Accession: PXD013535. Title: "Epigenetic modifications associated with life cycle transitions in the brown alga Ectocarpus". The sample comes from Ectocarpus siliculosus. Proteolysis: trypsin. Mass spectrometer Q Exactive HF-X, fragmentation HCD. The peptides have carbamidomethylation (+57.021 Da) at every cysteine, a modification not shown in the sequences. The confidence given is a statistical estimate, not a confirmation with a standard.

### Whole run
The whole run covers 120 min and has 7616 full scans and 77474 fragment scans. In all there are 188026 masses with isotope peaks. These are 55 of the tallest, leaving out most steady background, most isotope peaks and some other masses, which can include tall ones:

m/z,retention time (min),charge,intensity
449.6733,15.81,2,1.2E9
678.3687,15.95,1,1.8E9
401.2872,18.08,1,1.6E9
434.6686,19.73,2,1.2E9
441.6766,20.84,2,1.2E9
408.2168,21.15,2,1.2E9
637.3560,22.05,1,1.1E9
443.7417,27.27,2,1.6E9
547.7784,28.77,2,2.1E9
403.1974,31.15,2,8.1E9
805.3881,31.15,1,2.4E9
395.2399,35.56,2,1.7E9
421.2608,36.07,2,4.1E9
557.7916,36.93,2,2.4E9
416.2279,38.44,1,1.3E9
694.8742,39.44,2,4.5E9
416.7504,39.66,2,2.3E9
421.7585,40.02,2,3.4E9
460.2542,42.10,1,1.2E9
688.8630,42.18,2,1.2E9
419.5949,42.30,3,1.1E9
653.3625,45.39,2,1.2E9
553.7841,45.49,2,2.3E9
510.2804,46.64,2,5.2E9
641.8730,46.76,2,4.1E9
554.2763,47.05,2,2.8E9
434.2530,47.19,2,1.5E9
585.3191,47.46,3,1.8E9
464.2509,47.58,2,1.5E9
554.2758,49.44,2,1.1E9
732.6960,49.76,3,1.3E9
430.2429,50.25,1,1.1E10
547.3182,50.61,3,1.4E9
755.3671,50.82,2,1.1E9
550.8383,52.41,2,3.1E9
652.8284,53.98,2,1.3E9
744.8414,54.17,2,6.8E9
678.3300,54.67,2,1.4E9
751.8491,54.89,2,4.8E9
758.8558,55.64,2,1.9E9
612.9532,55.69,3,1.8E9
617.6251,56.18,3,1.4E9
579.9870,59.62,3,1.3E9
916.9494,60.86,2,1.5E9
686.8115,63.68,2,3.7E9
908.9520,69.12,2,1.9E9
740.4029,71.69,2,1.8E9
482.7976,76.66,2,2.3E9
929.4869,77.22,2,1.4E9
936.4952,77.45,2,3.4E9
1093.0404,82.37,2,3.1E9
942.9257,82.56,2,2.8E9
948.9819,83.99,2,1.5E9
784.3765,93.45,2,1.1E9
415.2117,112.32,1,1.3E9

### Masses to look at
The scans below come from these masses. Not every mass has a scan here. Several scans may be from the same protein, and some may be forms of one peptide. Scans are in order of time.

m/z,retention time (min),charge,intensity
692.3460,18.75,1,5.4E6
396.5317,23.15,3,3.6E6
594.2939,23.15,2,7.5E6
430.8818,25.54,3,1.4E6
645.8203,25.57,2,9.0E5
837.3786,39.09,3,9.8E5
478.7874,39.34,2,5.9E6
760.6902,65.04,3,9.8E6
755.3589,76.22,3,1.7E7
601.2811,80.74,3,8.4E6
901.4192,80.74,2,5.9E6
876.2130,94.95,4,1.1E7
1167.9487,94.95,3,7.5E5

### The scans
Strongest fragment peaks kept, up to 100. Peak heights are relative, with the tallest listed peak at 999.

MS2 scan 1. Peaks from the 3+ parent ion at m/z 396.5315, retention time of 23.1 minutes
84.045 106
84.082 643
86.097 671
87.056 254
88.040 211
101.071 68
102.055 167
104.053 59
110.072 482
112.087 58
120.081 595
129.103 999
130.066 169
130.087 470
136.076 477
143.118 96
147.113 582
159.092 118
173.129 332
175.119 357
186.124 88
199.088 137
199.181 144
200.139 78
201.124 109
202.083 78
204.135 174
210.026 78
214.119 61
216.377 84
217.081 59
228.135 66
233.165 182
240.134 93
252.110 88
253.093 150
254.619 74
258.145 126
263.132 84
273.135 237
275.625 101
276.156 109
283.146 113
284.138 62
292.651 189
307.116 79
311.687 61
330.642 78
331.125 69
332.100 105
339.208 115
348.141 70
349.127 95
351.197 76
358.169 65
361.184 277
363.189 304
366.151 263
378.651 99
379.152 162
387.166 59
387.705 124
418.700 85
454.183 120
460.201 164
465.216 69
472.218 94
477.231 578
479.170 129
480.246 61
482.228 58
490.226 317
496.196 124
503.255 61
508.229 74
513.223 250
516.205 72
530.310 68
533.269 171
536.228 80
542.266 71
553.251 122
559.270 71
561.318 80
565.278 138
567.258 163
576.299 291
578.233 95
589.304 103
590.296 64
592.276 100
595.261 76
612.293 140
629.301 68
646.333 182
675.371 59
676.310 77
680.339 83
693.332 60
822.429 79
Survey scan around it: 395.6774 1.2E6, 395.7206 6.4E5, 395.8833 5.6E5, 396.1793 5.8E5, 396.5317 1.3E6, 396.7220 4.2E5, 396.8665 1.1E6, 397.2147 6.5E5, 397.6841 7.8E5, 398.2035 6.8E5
Peaks accounted for: 84.045 [E-H2O immonium], 84.082 [K-NH3 immonium], 87.056 [a1+], 102.055 [E immonium], 110.072 [H immonium], 120.081 [F immonium], 129.103 [y1-H2O+], 130.066 [y2-NH3++], 130.087 [y1-NH3+], 147.113 [y1+], 258.145 [y2-H2O+], 276.156 [y2+], 331.125 [internal-NSE], 348.141 [b3-H2O+], 349.127 [b3-NH3+], 363.189 [y3+], 366.151 [b3+], 460.201 [y4-NH3+], 477.231 [y4+], 480.246 [y8++], 496.196 [b4-NH3+], 513.223 [b4+], 559.270 [y5-NH3+], 576.299 [y5+], 595.261 [b5-NH3+], 612.293 [b5+], 675.371 [y6+], 822.429 [y7+]
Possible sequences:
#1 NNHFVVNSEK | almost certain, 99%
From: mRNA binding protein (Esi_0007_0148, D8LRS9)

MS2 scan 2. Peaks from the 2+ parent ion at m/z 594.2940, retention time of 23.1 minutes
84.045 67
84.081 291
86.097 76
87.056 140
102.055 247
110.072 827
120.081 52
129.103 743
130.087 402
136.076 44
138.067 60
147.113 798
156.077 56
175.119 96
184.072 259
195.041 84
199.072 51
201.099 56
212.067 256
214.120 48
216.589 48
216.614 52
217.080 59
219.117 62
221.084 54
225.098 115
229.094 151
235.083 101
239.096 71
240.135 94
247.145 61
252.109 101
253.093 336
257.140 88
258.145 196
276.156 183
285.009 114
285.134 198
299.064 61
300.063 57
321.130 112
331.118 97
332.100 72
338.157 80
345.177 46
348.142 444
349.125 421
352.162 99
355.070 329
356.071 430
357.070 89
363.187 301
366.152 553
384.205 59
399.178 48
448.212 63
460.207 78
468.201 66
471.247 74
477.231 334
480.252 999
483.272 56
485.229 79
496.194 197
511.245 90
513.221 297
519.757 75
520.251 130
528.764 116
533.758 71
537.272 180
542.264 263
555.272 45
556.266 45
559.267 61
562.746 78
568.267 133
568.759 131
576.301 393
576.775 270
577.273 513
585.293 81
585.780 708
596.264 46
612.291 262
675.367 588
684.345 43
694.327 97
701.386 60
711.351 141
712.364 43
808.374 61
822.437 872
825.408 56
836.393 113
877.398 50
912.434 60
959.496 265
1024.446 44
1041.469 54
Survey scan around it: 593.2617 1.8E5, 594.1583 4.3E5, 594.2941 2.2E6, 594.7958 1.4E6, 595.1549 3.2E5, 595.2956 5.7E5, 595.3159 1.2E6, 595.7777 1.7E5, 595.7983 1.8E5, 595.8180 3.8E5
The same neutral mass as scan 1, in a different charge state and at about the same time. The peaks in common include scan 1's y1+, y2+, y3+, y4+, y5+, y6+, y7+ and y8++.
Peaks accounted for: 84.045 [E-H2O immonium], 84.081 [K-NH3 immonium], 87.056 [a1+], 102.055 [E immonium], 110.072 [H immonium], 120.081 [F immonium], 129.103 [y1-H2O+], 130.087 [y1-NH3+], 147.113 [y1+], 199.072 [internal-SE-H2O], 201.099 [a2+], 212.067 [b2-NH3+], 214.120 [internal-VN], 217.080 [internal-SE], 229.094 [b2+], 247.145 [internal-FV], 252.109 [internal-NH], 257.140 [internal-HF-CO], 258.145 [y2-H2O+], 276.156 [y2+], 285.134 [internal-HF], 338.157 [a3+], 345.177 [y3-H2O+], 348.142 [b3-H2O+], 349.125 [b3-NH3+], 363.187 [y3+], 366.152 [b3+], 384.205 [internal-HFV], 399.178 [internal-NHF], 448.212 [b8-NH3++], 460.207 [y4-NH3+], 471.247 [y8-H2O++], 477.231 [y4+], 480.252 [y8++], 483.272 [internal-HFVV], 485.229 [a4+], 496.194 [b4-NH3+], 513.221 [b4+], 528.764 [y9-NH3++], 537.272 [y9++], 559.267 [y5-NH3+], 576.301 [y5+], 585.293 [precursor-H2O++], 585.780 [precursor-NH3++], 612.291 [b5+], 675.367 [y6+], 694.327 [b6-NH3+], 711.351 [b6+], 808.374 [b7-NH3+], 822.437 [y7+], 825.408 [b7+], 912.434 [b8+], 959.496 [y8+], 1024.446 [b9-NH3+], 1041.469 [b9+]
Possible sequences:
#1 NNHFVVNSEK | almost certain, 99%
From: mRNA binding protein (Esi_0007_0148, D8LRS9)

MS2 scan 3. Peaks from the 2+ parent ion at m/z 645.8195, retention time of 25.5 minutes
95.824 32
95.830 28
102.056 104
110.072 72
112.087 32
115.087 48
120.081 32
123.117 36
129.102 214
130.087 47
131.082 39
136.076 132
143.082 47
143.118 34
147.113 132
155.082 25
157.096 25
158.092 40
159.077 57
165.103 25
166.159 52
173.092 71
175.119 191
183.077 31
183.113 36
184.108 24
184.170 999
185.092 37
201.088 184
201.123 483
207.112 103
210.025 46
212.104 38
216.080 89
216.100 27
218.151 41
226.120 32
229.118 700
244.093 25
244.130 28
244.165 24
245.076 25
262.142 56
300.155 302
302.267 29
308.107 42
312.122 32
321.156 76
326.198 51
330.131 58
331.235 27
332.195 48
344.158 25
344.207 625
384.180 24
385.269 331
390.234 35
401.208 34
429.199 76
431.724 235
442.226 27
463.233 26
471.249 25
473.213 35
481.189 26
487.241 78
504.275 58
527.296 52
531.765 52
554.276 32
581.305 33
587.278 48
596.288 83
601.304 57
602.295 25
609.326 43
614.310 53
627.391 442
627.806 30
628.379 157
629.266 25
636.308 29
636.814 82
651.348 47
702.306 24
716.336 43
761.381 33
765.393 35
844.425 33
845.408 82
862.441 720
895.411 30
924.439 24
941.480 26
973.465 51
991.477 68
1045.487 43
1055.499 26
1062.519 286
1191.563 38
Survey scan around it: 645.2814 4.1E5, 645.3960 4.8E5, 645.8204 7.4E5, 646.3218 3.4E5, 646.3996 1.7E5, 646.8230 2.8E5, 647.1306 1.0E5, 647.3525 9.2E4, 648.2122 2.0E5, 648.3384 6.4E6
Peaks accounted for: 102.056 [E immonium], 120.081 [F immonium], 129.102 [y1-H2O+], 130.087 [y1-NH3+], 147.113 [y1+], 173.092 [internal-EA-CO], 183.077 [internal-EA-H2O], 184.108 [internal-PN-CO], 201.088 [internal-EA], 201.123 [a2+], 212.104 [internal-PN], 229.118 [b2+], 244.130 [y2-H2O+], 262.142 [y2+], 300.155 [b3+], 330.131 [internal-EAE], 390.234 [y3+], 429.199 [b4+], 431.724 [y7++], 473.213 [internal-PNFN], 504.275 [y4+], 531.765 [y9++], 587.278 [y10-H2O++], 596.288 [y10++], 636.814 [precursor-H2O++], 651.348 [y5+], 716.336 [internal-PNFNKD], 765.393 [y6+], 844.425 [y7-H2O+], 845.408 [y7-NH3+], 862.441 [y7+], 973.465 [y8-H2O+], 991.477 [y8+], 1045.487 [y9-NH3+], 1062.519 [y9+], 1191.563 [y10+]
Possible sequences:
#1 VEAEPNFNKDK | almost certain, 99%
From: mRNA binding protein (Esi_0007_0148, D8LRS9)

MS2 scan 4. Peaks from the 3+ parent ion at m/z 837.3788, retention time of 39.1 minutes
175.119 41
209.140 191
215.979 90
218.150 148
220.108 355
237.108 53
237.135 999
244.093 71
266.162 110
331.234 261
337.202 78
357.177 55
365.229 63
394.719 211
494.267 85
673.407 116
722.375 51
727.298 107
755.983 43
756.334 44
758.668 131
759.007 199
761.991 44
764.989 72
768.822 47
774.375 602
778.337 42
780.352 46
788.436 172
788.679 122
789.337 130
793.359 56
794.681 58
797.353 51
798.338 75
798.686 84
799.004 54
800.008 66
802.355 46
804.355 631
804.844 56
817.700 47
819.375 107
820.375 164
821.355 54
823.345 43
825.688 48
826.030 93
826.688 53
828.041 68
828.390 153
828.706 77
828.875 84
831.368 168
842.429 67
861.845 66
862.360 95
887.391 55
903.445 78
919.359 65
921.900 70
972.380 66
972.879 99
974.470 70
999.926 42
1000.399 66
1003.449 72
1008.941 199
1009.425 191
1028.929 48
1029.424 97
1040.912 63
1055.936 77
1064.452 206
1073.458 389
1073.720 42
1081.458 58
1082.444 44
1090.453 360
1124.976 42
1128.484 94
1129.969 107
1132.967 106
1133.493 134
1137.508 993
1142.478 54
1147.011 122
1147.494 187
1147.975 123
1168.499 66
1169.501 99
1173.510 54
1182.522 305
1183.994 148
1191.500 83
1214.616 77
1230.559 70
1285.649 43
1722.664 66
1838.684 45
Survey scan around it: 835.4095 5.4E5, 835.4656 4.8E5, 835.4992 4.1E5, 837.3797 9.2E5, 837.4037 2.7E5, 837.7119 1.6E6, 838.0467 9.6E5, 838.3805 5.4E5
Peaks accounted for: -
Possible sequences: none found

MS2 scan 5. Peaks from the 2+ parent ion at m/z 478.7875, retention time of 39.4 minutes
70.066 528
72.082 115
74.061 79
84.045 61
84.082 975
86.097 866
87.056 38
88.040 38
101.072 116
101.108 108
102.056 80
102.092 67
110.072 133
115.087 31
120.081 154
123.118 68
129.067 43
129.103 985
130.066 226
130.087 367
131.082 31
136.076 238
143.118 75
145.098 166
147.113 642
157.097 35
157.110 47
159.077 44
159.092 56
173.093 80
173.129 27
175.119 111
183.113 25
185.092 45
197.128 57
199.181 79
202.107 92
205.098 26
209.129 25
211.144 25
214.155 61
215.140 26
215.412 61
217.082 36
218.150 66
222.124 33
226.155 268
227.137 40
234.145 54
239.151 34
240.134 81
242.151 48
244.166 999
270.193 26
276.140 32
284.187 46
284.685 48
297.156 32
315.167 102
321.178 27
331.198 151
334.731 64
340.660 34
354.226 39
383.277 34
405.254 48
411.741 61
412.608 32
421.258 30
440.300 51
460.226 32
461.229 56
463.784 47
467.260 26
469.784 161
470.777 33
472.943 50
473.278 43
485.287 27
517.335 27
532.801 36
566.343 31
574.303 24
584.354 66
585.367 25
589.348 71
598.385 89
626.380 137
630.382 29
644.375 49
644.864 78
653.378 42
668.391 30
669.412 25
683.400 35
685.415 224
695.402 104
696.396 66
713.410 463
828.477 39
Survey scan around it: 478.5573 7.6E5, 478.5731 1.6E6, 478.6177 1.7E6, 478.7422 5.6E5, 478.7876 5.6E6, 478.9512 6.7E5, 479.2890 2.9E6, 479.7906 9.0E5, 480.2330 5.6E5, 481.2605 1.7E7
Peaks accounted for: 70.066 [P immonium], 84.082 [K-NH3 immonium], 86.097 [L/I immonium], 101.108 [K immonium], 129.103 [y1-H2O+], 130.087 [y1-NH3+], 147.113 [y1+], 159.092 [W immonium], 226.155 [y2-H2O+], 227.137 [y2-NH3+], 244.166 [y2+], 270.193 [b2+], 331.198 [y3+], 383.277 [b3+], 440.300 [b4+], 469.784 [precursor-H2O++], 574.303 [y5+], 598.385 [a5+], 626.380 [b5+], 685.415 [a6+], 695.402 [b6-H2O+], 713.410 [b6+]
Possible sequences:
#1 RLLGWSPK | almost certain, 99%
From: mRNA binding protein (Esi_0007_0148, D8LRS9)

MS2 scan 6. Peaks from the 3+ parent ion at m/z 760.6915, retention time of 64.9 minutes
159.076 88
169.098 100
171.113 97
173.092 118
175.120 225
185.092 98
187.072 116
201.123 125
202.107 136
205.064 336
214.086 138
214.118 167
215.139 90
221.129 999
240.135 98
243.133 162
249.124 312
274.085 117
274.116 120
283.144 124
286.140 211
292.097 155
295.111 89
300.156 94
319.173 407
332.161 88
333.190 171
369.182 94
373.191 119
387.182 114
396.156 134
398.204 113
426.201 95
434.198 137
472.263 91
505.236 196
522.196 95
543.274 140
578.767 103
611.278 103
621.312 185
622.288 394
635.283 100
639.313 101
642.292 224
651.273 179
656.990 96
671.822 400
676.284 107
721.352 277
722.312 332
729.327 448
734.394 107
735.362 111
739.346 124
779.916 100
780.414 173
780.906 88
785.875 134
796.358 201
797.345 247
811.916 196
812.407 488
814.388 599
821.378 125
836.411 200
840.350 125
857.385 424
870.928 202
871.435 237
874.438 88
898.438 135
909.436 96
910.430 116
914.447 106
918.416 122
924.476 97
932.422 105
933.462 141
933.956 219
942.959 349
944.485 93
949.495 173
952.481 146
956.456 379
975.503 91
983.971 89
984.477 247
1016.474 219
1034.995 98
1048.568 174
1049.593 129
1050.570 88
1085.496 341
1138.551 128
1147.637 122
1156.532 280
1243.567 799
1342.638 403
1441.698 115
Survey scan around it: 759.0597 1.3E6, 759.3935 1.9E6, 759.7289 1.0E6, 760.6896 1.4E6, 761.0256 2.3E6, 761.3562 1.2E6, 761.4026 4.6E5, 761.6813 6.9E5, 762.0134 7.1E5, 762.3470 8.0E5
Peaks accounted for: 159.076 [internal-SA], 171.113 [internal-LG], 175.120 [y1+], 187.072 [internal-GE], 201.123 [internal-SL], 205.064 [internal-M(ox)G], 221.129 [a2+], 249.124 [b2+], 274.085 [internal-M(ox)GS-H2O], 286.140 [internal-GEV], 292.097 [internal-M(ox)GS], 295.111 [internal-FM(ox)], 300.156 [internal-LGE], 319.173 [y3+], 332.161 [b3-CH4SO+], 396.156 [b3+], 434.198 [y4+], 505.236 [y5+], 522.196 [b5-H2O+], 578.767 [y11++], 622.288 [y12++], 635.283 [b6-H2O+], 642.292 [y6+], 671.822 [y13++], 721.352 [y14++], 729.327 [y7+], 785.875 [y15++], 814.388 [y16++], 840.350 [y8-NH3+], 857.385 [y8+], 870.928 [y17++], 871.435 [y17++ isotope], 914.447 [y18++], 933.956 [y19-H2O++], 942.959 [y19++], 956.456 [y9+], 984.477 [y20-CH4SO++], 1016.474 [y20++], 1085.496 [y10+], 1156.532 [y11+], 1243.567 [y12+], 1342.638 [y13+], 1441.698 [y14+]
Possible sequences:
#1 TFM(ox)GSLGEVVSAEVQSHADSGR | almost certain, 99%
From: RRM domain-containing protein (Esi_0283_0009, D8LK87)

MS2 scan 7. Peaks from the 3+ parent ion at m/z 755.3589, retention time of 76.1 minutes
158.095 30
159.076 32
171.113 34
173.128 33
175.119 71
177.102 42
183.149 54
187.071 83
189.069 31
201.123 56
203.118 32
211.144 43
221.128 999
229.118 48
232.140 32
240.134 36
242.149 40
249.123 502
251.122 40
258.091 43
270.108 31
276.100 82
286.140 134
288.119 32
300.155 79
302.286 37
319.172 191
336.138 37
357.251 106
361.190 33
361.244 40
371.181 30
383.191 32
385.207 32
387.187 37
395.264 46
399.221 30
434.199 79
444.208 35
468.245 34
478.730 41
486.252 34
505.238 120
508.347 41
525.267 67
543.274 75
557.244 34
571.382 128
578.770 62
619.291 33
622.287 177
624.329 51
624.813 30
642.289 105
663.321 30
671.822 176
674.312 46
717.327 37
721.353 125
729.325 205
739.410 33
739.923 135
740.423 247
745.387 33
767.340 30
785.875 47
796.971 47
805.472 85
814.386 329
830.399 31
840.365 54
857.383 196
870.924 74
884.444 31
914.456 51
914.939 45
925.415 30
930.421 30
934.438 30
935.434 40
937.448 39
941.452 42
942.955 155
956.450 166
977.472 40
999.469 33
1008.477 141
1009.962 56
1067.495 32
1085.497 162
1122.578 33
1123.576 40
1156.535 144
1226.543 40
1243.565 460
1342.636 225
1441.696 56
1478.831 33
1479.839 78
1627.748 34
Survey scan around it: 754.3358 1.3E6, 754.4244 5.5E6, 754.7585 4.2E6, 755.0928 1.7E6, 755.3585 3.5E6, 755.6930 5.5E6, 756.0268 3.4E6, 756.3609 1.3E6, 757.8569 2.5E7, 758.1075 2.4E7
Against scan 6, this peptide measures about 16.00 Da lighter. The peaks in common include scan 6's y13+, y13++, y14+, y14++, y15++, y16++, y17++ and y19++. Shifted by that mass, divided by the ion's charge: that scan's y20++ to 1008.477.
Peaks accounted for: 158.095 [y1-NH3+], 159.076 [internal-SA], 171.113 [internal-LG], 173.128 [internal-SL-CO], 175.119 [y1+], 187.071 [internal-GE], 189.069 [internal-MG], 201.123 [internal-SL], 221.128 [a2+], 229.118 [internal-EV], 232.140 [y2+], 249.123 [b2+], 258.091 [internal-MGS-H2O], 270.108 [internal-SAE-H2O], 276.100 [internal-MGS], 286.140 [internal-GEV], 288.119 [internal-SAE], 300.155 [internal-LGE], 319.172 [y3+], 336.138 [internal-FMG], 385.207 [internal-GEVV], 387.187 [internal-SLGE], 399.221 [internal-LGEV], 434.199 [y4+], 444.208 [internal-EVQS], 478.730 [y9++], 505.238 [y5+], 578.770 [y11++], 619.291 [b6-H2O+], 622.287 [y12++], 642.289 [y6+], 671.822 [y13++], 721.353 [y14++], 729.325 [y7+], 785.875 [y15++], 814.386 [y16++], 840.365 [y8-NH3+], 857.383 [y8+], 870.924 [y17++], 934.438 [y19-NH3++], 942.955 [y19++], 956.450 [y9+], 999.469 [y20-H2O++], 1008.477 [y20++], 1067.495 [y10-H2O+], 1085.497 [y10+], 1156.535 [y11+], 1226.543 [y12-NH3+], 1243.565 [y12+], 1342.636 [y13+], 1441.696 [y14+], 1627.748 [y16+]
Possible sequences:
#1 TFMGSLGEVVSAEVQSHADSGR | almost certain, 99%
From: RRM domain-containing protein (Esi_0283_0009, D8LK87)

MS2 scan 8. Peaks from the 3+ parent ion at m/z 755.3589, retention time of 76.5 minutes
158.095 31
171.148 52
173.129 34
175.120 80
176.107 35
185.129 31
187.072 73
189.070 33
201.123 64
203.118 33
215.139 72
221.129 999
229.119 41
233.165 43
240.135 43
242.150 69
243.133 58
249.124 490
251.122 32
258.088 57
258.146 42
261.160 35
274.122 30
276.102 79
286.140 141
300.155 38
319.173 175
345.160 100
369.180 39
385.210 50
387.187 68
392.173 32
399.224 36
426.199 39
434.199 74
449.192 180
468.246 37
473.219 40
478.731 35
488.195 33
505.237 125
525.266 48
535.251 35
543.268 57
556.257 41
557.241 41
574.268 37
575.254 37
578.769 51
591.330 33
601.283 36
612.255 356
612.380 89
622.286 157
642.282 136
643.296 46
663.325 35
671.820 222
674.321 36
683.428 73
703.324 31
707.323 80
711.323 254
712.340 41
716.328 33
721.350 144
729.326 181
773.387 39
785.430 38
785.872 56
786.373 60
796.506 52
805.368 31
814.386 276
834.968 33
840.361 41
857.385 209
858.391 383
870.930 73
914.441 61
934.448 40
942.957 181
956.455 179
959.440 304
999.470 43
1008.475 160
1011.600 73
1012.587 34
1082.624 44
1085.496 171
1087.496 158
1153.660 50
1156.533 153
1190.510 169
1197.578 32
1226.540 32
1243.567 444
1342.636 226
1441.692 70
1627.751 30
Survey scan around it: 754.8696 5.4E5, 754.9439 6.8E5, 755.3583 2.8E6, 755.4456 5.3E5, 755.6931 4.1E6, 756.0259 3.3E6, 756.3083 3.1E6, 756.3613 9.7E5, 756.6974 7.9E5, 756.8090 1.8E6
Same precursor as scan 7 and at about the same time. Shared peaks include scan 7's y14+, y14++, y15++, y16+, y16++, y17++, y19++ and y20++.
Peaks accounted for: 158.095 [y1-NH3+], 173.129 [internal-SL-CO], 175.120 [y1+], 187.072 [internal-GE], 189.070 [internal-MG], 201.123 [internal-SL], 221.129 [a2+], 229.119 [internal-EV], 240.135 [internal-GSL-H2O], 249.124 [b2+], 258.088 [internal-MGS-H2O], 258.146 [internal-GSL], 276.102 [internal-MGS], 286.140 [internal-GEV], 300.155 [internal-LGE], 319.173 [y3+], 385.210 [internal-GEVV], 387.187 [internal-SLGE], 399.224 [internal-LGEV], 434.199 [y4+], 478.731 [y9++], 505.237 [y5+], 578.769 [y11++], 622.286 [y12++], 671.820 [y13++], 711.323 [y7-H2O+], 721.350 [y14++], 729.326 [y7+], 785.872 [y15++], 786.373 [y15++ isotope], 814.386 [y16++], 840.361 [y8-NH3+], 857.385 [y8+], 870.930 [y17++], 914.441 [y18++], 934.448 [y19-NH3++], 942.957 [y19++], 956.455 [y9+], 999.470 [y20-H2O++], 1008.475 [y20++], 1085.496 [y10+], 1156.533 [y11+], 1226.540 [y12-NH3+], 1243.567 [y12+], 1342.636 [y13+], 1441.692 [y14+], 1627.751 [y16+]
Possible sequences:
#1 TFMGSLGEVVSAEVQSHADSGR | almost certain, 99%
From: RRM domain-containing protein (Esi_0283_0009, D8LK87)

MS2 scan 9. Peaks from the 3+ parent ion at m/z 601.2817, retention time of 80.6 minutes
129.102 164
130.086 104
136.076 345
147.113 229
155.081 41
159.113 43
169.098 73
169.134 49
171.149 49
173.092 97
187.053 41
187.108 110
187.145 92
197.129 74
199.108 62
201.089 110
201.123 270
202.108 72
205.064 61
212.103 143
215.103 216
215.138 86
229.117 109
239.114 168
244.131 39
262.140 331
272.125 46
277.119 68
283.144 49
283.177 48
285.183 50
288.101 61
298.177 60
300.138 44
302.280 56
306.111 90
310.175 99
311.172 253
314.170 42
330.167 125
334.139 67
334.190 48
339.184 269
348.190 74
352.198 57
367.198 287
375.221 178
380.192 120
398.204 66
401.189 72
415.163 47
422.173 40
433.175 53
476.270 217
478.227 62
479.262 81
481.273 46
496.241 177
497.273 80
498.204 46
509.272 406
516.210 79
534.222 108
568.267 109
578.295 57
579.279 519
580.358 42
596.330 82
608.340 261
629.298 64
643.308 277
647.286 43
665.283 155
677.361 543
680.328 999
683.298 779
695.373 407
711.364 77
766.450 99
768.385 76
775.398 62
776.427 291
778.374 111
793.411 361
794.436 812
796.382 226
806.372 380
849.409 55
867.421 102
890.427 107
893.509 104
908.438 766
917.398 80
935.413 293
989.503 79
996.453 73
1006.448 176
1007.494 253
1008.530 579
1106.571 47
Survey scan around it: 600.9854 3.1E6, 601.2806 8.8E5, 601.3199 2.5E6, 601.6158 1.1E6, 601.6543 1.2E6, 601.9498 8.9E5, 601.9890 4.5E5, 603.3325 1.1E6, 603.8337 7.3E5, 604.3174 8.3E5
Peaks accounted for: 129.102 [y1-H2O+], 130.086 [y1-NH3+], 136.076 [Y immonium], 147.113 [y1+], 239.114 [b2+], 310.175 [y2+], 314.170 [internal-LAE], 330.167 [internal-ITD], 334.139 [internal-FEG], 334.190 [b3-H2O+], 352.198 [b3+], 367.198 [y3+], 478.227 [y4-H2O+], 496.241 [y4+], 568.267 [b5+], 643.308 [y5+], 665.283 [b6-H2O+], 683.298 [b6+], 768.385 [a7+], 778.374 [b7-H2O+], 796.382 [b7+], 806.372 [y6+], 849.409 [b8-H2O+], 867.421 [b8+], 917.398 [y7-H2O+], 935.413 [y7+], 996.453 [b9+], 1006.448 [y8+]
Possible sequences:
#1 HTITDDLAEYFEGYK | almost certain, 99%
From: mRNA binding protein (Esi_0007_0148, D8LRS9)

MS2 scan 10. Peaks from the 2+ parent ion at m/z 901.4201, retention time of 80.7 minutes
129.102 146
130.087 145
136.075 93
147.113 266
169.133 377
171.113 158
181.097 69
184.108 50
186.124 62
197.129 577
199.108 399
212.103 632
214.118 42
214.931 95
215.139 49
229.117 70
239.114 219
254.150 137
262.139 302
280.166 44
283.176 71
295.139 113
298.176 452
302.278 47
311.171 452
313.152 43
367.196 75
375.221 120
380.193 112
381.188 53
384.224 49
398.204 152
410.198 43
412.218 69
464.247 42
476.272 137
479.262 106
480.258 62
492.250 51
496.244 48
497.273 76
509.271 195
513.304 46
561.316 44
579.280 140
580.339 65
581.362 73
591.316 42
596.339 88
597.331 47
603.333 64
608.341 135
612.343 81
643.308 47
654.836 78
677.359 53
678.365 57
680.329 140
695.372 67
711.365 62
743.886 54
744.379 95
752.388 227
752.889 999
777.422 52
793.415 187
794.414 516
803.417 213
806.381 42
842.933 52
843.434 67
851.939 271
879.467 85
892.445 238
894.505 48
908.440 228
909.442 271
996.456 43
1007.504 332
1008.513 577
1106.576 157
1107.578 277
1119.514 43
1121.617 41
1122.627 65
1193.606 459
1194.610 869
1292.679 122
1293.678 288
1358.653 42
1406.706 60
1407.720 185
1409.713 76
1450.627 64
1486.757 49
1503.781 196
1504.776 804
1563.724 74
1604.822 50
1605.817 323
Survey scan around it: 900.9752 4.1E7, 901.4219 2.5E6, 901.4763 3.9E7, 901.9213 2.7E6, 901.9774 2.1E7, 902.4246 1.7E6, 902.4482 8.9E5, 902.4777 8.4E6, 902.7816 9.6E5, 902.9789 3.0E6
Same neutral mass as scan 9, at another charge and at about the same time. Shared peaks include scan 9's b2+, b9+, y1+, y3+, y4+, y5+ and y6+.
Peaks accounted for: 129.102 [y1-H2O+], 130.087 [y1-NH3+], 136.075 [Y immonium], 147.113 [y1+], 239.114 [b2+], 367.196 [y3+], 496.244 [y4+], 643.308 [y5+], 806.381 [y6+], 996.456 [b9+], 1119.514 [y9+], 1450.627 [y12+], 1563.724 [y13+]
Possible sequences:
#1 HTITDDLAEYFEGYK | highly likely, 90%
From: mRNA binding protein (Esi_0007_0148, D8LRS9)

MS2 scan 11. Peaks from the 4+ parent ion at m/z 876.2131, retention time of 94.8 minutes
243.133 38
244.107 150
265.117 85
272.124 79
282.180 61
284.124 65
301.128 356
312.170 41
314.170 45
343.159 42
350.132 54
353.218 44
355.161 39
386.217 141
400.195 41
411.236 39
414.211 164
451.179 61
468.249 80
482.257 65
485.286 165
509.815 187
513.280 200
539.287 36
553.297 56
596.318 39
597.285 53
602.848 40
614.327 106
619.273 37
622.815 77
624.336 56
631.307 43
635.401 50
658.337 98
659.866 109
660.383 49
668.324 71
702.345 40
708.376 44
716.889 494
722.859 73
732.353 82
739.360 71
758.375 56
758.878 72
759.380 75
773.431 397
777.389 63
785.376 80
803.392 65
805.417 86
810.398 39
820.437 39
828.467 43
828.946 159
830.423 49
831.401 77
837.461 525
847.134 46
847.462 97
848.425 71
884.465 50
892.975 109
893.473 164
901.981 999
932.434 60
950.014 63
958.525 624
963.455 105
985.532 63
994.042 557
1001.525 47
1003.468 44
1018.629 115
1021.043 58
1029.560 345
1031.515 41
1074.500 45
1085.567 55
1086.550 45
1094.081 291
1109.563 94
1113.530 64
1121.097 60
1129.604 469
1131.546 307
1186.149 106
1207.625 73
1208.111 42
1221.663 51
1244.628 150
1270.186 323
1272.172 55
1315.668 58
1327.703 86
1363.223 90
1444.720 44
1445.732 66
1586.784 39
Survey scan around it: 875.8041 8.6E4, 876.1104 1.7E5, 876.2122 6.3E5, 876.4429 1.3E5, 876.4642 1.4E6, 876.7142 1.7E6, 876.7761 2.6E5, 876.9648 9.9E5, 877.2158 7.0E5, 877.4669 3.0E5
Peaks accounted for: 243.133 [internal-IE], 244.107 [b2+], 265.117 [internal-TY], 272.124 [internal-AEA], 282.180 [internal-PAI], 284.124 [internal-ADP], 301.128 [b3+], 314.170 [internal-IAE], 343.159 [internal-AEAA], 350.132 [internal-YAD], 353.218 [internal-PAIA], 355.161 [internal-ADPA], 386.217 [a4+], 414.211 [b4+], 451.179 [internal-TYAD], 482.257 [internal-PAIAE], 485.286 [a5+], 509.815 [y9++], 513.280 [b5+], 553.297 [internal-PAIAEA], 596.318 [b6-H2O+], 602.848 [y11++], 614.327 [b6+], 635.401 [y5+], 659.866 [y12++], 708.376 [y13-NH3++], 716.889 [y13++], 759.380 [b7-H2O+], 773.431 [y14++], 777.389 [b7+], 820.437 [a8+], 828.946 [y15-NH3++], 830.423 [b8-H2O+], 837.461 [y15++], 847.134 [y24+++], 847.462 [y24+++ isotope], 848.425 [b8+], 892.975 [y16-H2O++], 893.473 [y16-NH3++], 901.981 [y16++], 950.014 [y17-NH3++], 958.525 [y17++], 963.455 [b9+], 985.532 [y18-NH3++], 994.042 [y18++], 1018.629 [y9+], 1021.043 [y19-NH3++], 1029.560 [y19++], 1085.567 [y20-NH3++], 1094.081 [y20++], 1113.530 [b11-H2O+], 1121.097 [y21-NH3++], 1129.604 [y21++], 1131.546 [b11+], 1186.149 [y22++], 1221.663 [y23++], 1244.628 [b12+], 1270.186 [y24++], 1315.668 [b13+], 1327.703 [y25++], 1363.223 [y26++], 1444.720 [b14+], 1445.732 [b14+ isotope], 1586.784 [b16+]
Possible sequences:
#1 GWGLVTYADPAIAEAAIEQLNNADLGGRPIHIR | almost certain, 99%
From: RRM domain-containing protein (Esi_0283_0009, D8LK87)

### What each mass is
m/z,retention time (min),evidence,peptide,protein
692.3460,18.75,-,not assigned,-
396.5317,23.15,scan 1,NNHFVVNSEK,mRNA binding protein (D8LRS9)
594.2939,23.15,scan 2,NNHFVVNSEK,mRNA binding protein (D8LRS9)
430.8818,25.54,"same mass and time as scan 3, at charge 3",VEAEPNFNKDK,mRNA binding protein (D8LRS9)
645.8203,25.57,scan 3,VEAEPNFNKDK,mRNA binding protein (D8LRS9)
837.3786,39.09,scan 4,not assigned,-
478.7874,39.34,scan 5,RLLGWSPK,mRNA binding protein (D8LRS9)
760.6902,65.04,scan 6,TFM(ox)GSLGEVVSAEVQSHADSGR,RRM domain-containing protein (D8LK87)
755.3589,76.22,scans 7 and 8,TFMGSLGEVVSAEVQSHADSGR,RRM domain-containing protein (D8LK87)
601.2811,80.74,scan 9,HTITDDLAEYFEGYK,mRNA binding protein (D8LRS9)
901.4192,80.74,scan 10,HTITDDLAEYFEGYK,mRNA binding protein (D8LRS9)
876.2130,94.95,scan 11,GWGLVTYADPAIAEAAIEQLNNADLGGRPIHIR,RRM domain-containing protein (D8LK87)
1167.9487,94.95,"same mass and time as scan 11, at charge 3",GWGLVTYADPAIAEAAIEQLNNADLGGRPIHIR,RRM domain-containing protein (D8LK87)

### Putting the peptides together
- Scans 1, 2, 3, 5, 9 and 10: 4 peptides of mRNA binding protein (Esi_0007_0148, D8LRS9). These scans cover residues 270-279, 282-304 and 309-319 of its 333 residues.
- Scans 6, 7, 8 and 11: 2 peptides of RRM domain-containing protein (Esi_0283_0009, D8LK87). These scans cover residues 70-91 and 94-126 of its 362 residues.